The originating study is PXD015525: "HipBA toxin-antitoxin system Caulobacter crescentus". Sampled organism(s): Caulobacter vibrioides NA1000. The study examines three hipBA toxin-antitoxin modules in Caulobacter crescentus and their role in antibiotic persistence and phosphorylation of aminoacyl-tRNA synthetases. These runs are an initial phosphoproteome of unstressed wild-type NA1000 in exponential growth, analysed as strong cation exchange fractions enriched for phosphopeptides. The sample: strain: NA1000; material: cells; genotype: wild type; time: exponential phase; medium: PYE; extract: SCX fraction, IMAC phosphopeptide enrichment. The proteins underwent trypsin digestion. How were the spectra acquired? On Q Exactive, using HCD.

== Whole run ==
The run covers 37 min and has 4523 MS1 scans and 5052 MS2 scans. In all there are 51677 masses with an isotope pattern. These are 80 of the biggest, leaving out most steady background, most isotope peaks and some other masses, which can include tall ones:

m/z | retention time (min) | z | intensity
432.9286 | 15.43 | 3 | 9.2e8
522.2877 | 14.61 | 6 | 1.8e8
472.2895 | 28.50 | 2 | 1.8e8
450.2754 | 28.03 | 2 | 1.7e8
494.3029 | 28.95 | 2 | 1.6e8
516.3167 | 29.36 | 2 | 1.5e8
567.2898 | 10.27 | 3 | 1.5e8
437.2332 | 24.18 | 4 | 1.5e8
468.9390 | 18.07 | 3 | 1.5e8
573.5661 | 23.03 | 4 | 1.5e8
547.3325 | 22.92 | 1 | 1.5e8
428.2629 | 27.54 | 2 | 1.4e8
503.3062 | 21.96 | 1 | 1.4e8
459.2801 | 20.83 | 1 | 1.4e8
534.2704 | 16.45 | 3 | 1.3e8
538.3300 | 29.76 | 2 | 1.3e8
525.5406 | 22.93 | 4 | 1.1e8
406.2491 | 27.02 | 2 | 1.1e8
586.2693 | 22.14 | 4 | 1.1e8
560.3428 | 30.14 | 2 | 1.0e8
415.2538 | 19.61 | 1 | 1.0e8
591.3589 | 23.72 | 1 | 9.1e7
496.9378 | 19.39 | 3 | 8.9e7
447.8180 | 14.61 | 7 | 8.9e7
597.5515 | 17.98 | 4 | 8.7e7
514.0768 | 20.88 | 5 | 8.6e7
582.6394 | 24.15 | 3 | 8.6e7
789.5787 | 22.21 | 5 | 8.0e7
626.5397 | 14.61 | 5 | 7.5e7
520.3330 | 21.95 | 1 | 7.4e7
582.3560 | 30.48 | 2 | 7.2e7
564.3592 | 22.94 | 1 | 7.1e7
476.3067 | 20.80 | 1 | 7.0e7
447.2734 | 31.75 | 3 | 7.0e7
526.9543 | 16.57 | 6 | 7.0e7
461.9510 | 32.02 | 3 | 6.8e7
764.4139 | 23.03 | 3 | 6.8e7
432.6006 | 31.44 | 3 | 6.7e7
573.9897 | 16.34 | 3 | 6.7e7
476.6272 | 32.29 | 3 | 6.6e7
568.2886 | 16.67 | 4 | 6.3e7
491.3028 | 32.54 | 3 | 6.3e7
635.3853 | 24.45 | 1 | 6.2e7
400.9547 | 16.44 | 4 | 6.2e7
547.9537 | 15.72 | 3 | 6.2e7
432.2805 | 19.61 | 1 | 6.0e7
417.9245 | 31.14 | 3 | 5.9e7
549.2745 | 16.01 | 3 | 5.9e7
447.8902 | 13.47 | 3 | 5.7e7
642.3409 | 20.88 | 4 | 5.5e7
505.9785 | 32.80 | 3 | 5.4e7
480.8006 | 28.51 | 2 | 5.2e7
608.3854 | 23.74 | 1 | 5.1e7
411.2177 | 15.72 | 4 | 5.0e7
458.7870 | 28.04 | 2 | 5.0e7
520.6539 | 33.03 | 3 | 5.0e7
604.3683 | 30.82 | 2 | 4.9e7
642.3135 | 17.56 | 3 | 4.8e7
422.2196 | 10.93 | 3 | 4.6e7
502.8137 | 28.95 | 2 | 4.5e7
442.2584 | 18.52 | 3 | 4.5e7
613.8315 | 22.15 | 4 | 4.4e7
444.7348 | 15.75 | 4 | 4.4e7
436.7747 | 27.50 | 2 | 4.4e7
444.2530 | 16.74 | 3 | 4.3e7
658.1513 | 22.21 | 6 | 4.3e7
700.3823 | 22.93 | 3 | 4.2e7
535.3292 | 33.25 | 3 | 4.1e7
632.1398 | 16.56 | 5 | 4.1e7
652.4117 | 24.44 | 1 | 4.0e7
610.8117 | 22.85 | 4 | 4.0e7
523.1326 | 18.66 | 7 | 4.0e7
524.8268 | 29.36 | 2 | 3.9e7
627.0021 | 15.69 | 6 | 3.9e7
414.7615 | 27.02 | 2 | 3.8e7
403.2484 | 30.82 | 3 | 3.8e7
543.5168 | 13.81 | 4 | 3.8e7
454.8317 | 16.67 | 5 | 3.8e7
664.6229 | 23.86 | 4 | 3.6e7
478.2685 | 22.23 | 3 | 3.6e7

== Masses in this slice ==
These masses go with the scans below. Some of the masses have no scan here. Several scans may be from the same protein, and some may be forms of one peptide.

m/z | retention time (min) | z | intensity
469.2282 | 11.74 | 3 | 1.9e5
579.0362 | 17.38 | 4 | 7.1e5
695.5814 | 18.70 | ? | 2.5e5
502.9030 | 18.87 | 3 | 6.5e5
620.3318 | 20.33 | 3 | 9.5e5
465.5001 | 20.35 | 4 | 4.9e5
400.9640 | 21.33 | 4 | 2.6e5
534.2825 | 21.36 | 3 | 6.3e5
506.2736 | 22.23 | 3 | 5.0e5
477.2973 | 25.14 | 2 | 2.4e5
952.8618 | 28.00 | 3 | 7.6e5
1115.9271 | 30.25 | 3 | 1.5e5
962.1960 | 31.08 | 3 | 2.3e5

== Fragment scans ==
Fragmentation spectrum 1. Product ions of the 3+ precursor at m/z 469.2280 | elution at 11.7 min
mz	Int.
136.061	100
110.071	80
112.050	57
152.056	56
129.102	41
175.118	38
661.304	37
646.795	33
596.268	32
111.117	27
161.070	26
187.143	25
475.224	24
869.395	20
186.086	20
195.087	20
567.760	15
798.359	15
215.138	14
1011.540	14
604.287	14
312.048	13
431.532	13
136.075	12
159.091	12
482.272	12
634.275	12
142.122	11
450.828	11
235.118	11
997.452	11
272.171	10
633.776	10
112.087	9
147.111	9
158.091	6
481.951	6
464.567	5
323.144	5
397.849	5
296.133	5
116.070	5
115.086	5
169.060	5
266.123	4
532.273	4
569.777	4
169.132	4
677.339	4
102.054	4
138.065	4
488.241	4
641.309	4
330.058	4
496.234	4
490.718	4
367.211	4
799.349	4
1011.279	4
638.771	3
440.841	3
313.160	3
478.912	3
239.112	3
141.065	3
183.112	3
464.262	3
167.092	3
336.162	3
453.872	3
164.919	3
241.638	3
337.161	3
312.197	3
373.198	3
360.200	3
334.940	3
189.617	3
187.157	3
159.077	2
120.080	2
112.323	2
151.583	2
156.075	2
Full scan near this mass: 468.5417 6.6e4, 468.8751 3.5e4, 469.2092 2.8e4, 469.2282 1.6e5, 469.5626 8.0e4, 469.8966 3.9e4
Fragment assignments: Imm-H at 110.071 | y1 at 175.118 | y5 at 661.304 | y11^2 at 646.795 | y10^2 at 596.268 | a2 at 187.143 | y4 at 475.224 | y7 at 869.395 | y9^2 at 567.760 | y6 at 798.359 | b2 at 215.138 | y11^3 at 431.532 | Imm-W at 159.091 | y8 at 997.452 | Imm-R-NH3 at 112.087 | y1-NH3 at 158.091 | int. GHQ at 323.144 | y10^3 at 397.849 | int. TGH at 296.133 | y8-NH3^2 at 490.718 | int. HQA at 337.161
Putative IDs:
1) ITGHQAHWGQDR - firm, 99%

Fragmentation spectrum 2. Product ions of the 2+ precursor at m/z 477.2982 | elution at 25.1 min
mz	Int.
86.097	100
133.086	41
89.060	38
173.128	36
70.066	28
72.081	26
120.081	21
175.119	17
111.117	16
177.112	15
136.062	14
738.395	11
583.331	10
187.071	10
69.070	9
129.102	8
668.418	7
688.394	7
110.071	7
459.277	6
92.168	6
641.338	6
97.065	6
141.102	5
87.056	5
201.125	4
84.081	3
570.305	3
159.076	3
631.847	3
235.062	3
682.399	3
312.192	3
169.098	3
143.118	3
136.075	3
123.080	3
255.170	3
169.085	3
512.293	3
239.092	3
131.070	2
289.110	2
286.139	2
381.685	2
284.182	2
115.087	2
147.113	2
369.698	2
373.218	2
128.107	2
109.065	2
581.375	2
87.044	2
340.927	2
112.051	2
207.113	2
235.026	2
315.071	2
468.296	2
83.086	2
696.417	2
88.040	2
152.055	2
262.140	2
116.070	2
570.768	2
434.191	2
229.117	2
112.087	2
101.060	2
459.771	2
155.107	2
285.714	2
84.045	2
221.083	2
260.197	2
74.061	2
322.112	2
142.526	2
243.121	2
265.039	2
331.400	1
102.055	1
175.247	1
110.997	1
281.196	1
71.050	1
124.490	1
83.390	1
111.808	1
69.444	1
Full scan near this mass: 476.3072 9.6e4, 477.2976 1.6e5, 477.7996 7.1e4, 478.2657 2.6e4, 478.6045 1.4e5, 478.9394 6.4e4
Fragment assignments: nothing assigned
Putative IDs: none found

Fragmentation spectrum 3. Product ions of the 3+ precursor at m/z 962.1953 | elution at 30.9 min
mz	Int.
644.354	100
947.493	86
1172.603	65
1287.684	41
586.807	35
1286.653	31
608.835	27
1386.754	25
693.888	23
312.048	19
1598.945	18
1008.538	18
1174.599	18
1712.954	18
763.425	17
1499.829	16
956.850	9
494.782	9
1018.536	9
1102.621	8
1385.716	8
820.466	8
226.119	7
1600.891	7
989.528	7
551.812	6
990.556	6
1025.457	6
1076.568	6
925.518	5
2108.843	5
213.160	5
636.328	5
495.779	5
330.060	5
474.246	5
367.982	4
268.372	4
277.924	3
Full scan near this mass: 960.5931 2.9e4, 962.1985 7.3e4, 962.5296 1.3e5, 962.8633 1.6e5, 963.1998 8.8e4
Fragment assignments: nothing assigned
Putative IDs: unassigned

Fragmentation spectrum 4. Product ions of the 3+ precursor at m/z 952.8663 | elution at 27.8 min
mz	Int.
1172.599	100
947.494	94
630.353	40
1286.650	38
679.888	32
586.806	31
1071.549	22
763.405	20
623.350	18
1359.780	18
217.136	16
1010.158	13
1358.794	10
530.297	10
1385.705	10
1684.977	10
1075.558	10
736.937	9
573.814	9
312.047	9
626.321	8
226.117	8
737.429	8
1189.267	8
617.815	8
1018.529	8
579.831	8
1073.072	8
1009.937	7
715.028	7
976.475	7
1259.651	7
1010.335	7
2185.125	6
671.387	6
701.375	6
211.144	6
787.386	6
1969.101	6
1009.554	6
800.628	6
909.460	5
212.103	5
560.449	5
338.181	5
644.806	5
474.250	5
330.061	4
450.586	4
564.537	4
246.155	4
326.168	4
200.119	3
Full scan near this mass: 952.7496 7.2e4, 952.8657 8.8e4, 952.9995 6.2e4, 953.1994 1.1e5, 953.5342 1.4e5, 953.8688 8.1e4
Fragment assignments: y12 at 1172.599 | y9 at 947.494 | b12^2 at 630.353 | y13 at 1286.650 | b13^2 at 679.888 | y12^2 at 586.806 | y7 at 763.405 | b13 at 1358.794 | y14 at 1385.705 | b16 at 1684.977 | y11 at 1075.558 | int. PGA at 226.117 | y10 at 1018.529 | b13-NH3^2 at 671.387 | int. LP at 211.144 | int. NP at 212.103 | y2 at 338.181 | y9^2 at 474.250
Putative IDs:
1) LSPAPRLPELNAVLVNPGAPSPTGAVYR - good, 90%

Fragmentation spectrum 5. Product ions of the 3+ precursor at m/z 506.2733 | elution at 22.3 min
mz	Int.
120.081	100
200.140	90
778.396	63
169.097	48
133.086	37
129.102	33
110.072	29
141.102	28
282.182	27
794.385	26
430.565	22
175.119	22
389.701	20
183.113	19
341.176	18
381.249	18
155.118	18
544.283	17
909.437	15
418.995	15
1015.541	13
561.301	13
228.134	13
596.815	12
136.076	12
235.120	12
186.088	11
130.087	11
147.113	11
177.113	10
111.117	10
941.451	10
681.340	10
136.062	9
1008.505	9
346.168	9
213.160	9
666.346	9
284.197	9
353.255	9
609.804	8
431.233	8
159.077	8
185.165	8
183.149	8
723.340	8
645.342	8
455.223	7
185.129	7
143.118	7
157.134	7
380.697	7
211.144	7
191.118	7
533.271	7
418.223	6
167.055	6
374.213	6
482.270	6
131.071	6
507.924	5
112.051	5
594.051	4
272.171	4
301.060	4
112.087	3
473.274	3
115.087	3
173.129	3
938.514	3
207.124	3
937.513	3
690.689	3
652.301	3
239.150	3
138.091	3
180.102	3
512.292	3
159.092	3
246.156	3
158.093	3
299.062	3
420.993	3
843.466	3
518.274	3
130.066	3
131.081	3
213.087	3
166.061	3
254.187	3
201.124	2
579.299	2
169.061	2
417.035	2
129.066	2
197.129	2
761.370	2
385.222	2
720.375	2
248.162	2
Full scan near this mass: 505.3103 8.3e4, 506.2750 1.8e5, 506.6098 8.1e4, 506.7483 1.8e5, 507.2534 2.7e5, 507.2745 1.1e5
Fragment assignments: a2 at 200.140 | y8 at 778.396 | Imm-H at 110.072 | int. LPA at 282.182 | y13^3 at 430.565 | y1 at 175.119 | y8^2 at 389.701 | y7^2 at 341.176 | int. PAIV at 381.249 | y6 at 544.283 | y9 at 909.437 | y11^2 at 561.301 | b2 at 228.134 | y12^2 at 596.815 | y7 at 681.340 | y10 at 1008.505 | int. AIV at 284.197 | y13^2 at 645.342 | y9^2 at 455.223 | y8-H2O^2 at 380.697 | Imm-R-NH3 at 112.087 | int. PAIVM at 512.292 | y2 at 246.156 | y1-NH3 at 158.093 | y8-NH3 at 761.370
Putative IDs:
1) NLPAIVMPHGGPSAR - firm, 99%

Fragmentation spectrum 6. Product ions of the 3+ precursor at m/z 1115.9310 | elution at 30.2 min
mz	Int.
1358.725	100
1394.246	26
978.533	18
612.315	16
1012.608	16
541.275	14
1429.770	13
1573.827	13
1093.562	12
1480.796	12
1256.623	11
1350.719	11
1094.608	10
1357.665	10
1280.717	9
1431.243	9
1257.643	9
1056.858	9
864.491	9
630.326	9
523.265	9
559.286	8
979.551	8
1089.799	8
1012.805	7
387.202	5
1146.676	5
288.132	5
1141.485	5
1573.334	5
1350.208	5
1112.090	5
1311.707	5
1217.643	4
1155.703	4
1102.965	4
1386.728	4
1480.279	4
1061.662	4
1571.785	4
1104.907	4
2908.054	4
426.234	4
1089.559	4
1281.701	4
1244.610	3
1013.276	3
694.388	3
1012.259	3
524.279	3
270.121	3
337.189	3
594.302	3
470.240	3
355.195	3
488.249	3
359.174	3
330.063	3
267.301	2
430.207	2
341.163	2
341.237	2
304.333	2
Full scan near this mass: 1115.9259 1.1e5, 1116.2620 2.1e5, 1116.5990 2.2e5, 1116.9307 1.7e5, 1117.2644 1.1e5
Fragment assignments: y25^2 at 1358.725 | y26^2 at 1394.246 | y9 at 978.533 | b6-H2O at 612.315 | b5-H2O at 541.275 | y27^2 at 1429.770 | y29^2+i at 1573.827 | y10 at 1093.562 | y11 at 1256.623 | y25-NH3^2+i at 1350.719 | y12 at 1357.665 | b12 at 1280.717 | y8 at 864.491 | b6 at 630.326 | b5 at 559.286 | b3 at 387.202 | int. WT at 288.132 | y29^2 at 1573.334 | y25-NH3^2 at 1350.208 | y22^2 at 1217.643 | y28^2 at 1480.279 | y14 at 1571.785 | y23^2 at 1281.701 | y6 at 694.388 | y4 at 524.279 | int. WT-H2O at 270.121 | b4-H2O at 470.240 | b4 at 488.249 | int. WTAA at 430.207
Putative IDs:
1) TVWTAAPGQVLRPNSPVTLTYDNGLGLTFTR - good, 90%

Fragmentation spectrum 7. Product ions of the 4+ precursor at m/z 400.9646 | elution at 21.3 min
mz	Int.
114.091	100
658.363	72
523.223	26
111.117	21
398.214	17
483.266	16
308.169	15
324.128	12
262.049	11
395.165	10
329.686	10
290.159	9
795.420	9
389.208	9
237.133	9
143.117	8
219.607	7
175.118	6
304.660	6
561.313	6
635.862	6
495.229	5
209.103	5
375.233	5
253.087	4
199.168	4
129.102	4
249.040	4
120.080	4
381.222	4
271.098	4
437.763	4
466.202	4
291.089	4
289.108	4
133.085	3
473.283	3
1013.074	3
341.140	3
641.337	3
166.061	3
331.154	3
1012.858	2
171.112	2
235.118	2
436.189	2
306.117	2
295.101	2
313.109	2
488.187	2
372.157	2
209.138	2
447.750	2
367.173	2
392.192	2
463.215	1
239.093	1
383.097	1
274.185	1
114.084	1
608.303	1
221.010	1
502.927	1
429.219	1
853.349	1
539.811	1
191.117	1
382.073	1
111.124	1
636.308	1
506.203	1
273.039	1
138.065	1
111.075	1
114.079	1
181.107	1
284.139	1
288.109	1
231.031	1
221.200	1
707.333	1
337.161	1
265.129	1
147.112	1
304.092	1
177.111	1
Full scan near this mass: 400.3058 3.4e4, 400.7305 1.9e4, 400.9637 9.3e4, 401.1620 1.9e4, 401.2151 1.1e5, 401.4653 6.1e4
Fragment assignments: y5 at 658.363 | b6 at 523.223 | y6^2 at 398.214 | y8^2 at 483.266 | int. AVH at 308.169 | b3 at 324.128 | b4 at 395.165 | y5^2 at 329.686 | y6 at 795.420 | y6-H2O^2 at 389.208 | int. VH at 237.133 | int. GL-CO at 143.117 | y1 at 175.118 | y4 at 561.313 | a6 at 495.229 | int. AH at 209.103 | y3 at 375.233 | b5 at 466.202 | y5-NH3 at 641.337 | int. GL at 171.112 | int. HP at 235.118 | b3-H2O at 306.117 | int. VH-CO at 209.138 | y7^2 at 447.750 | a4 at 367.173 | y2 at 274.185 | y9^2 at 539.811 | b7 at 636.308 | int. AH-CO at 181.107 | int. PW at 284.139 | int. HAAG at 337.161
Putative IDs:
1) DAHAAGLAVHPWTVR - firm, 99%

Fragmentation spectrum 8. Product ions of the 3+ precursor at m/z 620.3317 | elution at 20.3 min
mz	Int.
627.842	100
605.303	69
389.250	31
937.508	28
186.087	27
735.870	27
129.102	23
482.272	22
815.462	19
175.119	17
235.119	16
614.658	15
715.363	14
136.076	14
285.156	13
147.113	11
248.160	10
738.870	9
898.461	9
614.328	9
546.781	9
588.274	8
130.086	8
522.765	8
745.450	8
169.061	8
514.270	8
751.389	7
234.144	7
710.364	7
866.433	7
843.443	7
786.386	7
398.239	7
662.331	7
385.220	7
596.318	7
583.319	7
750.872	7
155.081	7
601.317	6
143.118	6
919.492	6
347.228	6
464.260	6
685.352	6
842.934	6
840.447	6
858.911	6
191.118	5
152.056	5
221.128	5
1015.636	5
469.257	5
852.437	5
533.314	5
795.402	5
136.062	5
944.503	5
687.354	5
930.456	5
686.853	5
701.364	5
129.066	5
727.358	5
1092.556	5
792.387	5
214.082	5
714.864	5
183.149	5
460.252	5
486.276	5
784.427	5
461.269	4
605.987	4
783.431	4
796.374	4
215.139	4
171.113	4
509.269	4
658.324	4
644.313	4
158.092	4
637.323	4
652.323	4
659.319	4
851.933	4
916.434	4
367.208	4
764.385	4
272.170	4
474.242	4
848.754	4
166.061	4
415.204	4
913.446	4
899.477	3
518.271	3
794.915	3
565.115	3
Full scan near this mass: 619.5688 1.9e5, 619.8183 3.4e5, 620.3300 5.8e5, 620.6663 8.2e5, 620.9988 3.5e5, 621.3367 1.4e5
Fragment assignments: y11^2 at 627.842 | b5 at 605.303 | y3 at 389.250 | b13^2 at 735.870 | y7 at 815.462 | y1 at 175.119 | p-NH3^3 at 614.658 | Imm-Y at 136.076 | b8-NH3 at 898.461 | p-H2O^3 at 614.328 | b5-NH3 at 588.274 | b9^2 at 522.765 | b15^2+i at 843.443 | b14^2 at 786.386 | b6 at 662.331 | int. GP at 155.081 | int. IG-CO at 143.118 | y12^2 at 685.352 | b15^2 at 842.934 | y15^2+i at 852.437 | y14^2 at 795.402 | y8 at 944.503 | b13-NH3^2 at 727.358 | int. TL at 215.139 | int. IG at 171.113 | b6-H2O at 644.313 | y1-NH3 at 158.092 | y15^2 at 851.933
Putative IDs:
1) RIGYDGPREPTLDTLR - firm, 99%

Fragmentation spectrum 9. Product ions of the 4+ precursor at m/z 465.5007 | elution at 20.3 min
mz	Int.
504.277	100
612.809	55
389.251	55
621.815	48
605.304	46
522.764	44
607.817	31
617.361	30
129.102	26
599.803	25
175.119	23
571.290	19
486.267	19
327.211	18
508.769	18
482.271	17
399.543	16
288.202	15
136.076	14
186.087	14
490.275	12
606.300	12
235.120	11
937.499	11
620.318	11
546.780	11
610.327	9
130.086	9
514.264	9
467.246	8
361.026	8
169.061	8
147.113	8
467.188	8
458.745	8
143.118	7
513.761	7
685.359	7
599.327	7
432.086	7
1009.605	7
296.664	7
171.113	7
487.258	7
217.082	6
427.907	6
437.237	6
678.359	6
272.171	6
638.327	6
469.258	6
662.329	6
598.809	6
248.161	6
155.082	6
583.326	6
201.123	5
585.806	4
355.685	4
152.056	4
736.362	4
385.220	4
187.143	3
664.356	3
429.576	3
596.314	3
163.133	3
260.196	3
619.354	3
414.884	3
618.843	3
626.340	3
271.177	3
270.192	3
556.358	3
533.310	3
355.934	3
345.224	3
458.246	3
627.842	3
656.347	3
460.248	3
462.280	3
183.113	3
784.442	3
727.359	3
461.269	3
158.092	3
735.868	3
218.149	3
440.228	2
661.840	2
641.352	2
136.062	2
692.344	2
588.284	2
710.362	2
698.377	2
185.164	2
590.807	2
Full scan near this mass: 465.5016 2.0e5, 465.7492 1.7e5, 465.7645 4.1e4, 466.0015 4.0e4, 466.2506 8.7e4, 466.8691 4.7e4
Same neutral mass as scan 8, at another charge and at about the same time. The peaks in common include scan 8's b5, b6, b9^2, b13^2, y1, y3, y11^2 and y12^2.
Fragment assignments: y4 at 504.277 | b11-H2O^2 at 612.809 | y3 at 389.251 | b11^2 at 621.815 | b5 at 605.304 | b9^2 at 522.764 | y5 at 617.361 | y1 at 175.119 | b10^2 at 571.290 | y4-H2O at 486.267 | b3 at 327.211 | y2 at 288.202 | Imm-Y at 136.076 | b4 at 490.275 | b9-H2O^2+i at 514.264 | int. IG-CO at 143.118 | b9-H2O^2 at 513.761 | y12^2 at 685.359 | y10^2 at 599.327 | int. IG at 171.113 | int. DT at 217.082 | b12^2 at 678.359 | b6 at 662.329 | int. GP at 155.082 | b11^3 at 414.884 | y11-H2O^2 at 618.843 | y2-NH3 at 271.177 | b2 at 270.192 | b8^2 at 458.246 | y11^2 at 627.842 | a4 at 462.280 | b13-NH3^2 at 727.359 | y1-NH3 at 158.092 | b13^2 at 735.868 | int. GPRE at 440.228 | int. PTLDTL at 641.352 | b5-NH3 at 588.284
Putative IDs:
1) RIGYDGPREPTLDTLR - firm, 99%

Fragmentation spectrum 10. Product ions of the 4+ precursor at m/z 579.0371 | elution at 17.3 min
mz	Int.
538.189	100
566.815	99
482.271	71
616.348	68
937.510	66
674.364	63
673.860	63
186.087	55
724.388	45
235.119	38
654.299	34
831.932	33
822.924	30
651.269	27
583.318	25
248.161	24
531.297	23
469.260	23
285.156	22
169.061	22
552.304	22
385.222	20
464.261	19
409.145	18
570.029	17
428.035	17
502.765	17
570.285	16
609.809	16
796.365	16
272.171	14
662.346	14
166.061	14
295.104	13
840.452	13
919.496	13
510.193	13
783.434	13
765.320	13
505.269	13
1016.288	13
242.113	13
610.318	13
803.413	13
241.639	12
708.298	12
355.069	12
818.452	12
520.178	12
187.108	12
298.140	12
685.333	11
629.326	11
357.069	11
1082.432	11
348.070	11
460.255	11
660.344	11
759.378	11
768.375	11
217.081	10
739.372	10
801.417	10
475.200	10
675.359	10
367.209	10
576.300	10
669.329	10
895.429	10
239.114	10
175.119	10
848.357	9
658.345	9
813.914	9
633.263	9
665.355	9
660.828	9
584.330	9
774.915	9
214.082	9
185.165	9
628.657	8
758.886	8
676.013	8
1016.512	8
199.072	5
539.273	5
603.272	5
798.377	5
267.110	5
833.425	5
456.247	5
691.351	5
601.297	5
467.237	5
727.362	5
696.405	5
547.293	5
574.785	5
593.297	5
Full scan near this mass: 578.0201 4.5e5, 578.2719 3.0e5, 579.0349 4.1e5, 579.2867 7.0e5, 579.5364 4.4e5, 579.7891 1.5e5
Fragment assignments: b4 at 538.189 | y10^2 at 566.815 | y11^2 at 616.348 | y12^2+i at 674.364 | y12^2 at 673.860 | y13^2 at 724.388 | y16^2 at 831.932 | y16-H2O^2 at 822.924 | b5 at 651.269 | y9^2 at 531.297 | b3 at 409.145 | b1 at 166.061 | b2 at 295.104 | a4 at 510.193 | b7 at 765.320 | y15^2 at 803.413 | b6 at 708.298 | y7 at 818.452 | b4-H2O at 520.178 | b10 at 1082.432 | y7-NH3 at 801.417 | b9-H2O^2 at 475.200 | b8-H2O at 848.357 | b5-H2O at 633.263 | y12-NH3^2 at 665.355 | y14^2 at 774.915 | a2 at 267.110 | p-NH3^4 at 574.785
Putative IDs:
1) [+27.9949]-HENEIGGTTDVASRPEFAARK - tentative, 60%

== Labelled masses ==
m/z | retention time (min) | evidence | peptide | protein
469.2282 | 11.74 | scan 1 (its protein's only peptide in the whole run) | ITGHQAHWGQDR | 2-hydroxychromene-2-carboxylate isomerase (A0A0H3C6V0) (rests on one peptide)
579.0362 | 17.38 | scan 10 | [+27.9949]-HENEIGGTTDVASRPEFAARK (uncertain) | glycerophosphodiester phosphodiesterase (A0A0H3CC62), if the peptide is right
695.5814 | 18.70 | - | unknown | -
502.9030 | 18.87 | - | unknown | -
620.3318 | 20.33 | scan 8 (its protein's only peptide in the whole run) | RIGYDGPREPTLDTLR | Arylamine N-acetyltransferase (A0A0H3C732) (rests on one peptide)
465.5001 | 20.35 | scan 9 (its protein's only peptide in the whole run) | RIGYDGPREPTLDTLR | Arylamine N-acetyltransferase (A0A0H3C732) (rests on one peptide)
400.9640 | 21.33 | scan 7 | DAHAAGLAVHPWTVR | glycerophosphodiester phosphodiesterase (A0A0H3CC62)
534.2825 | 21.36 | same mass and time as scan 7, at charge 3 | DAHAAGLAVHPWTVR | glycerophosphodiester phosphodiesterase (A0A0H3CC62)
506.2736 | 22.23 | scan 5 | NLPAIVMPHGGPSAR | Acylamino-acid-releasing enzyme (A0A0H3CC42)
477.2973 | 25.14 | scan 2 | unknown | -
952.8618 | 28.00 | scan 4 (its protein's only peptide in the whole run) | LSPAPRLPELNAVLVNPGAPSPTGAVYR | ispE (rests on one peptide)
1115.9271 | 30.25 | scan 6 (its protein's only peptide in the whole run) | TVWTAAPGQVLRPNSPVTLTYDNGLGLTFTR | yidC (rests on one peptide)
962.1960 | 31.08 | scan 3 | unknown | -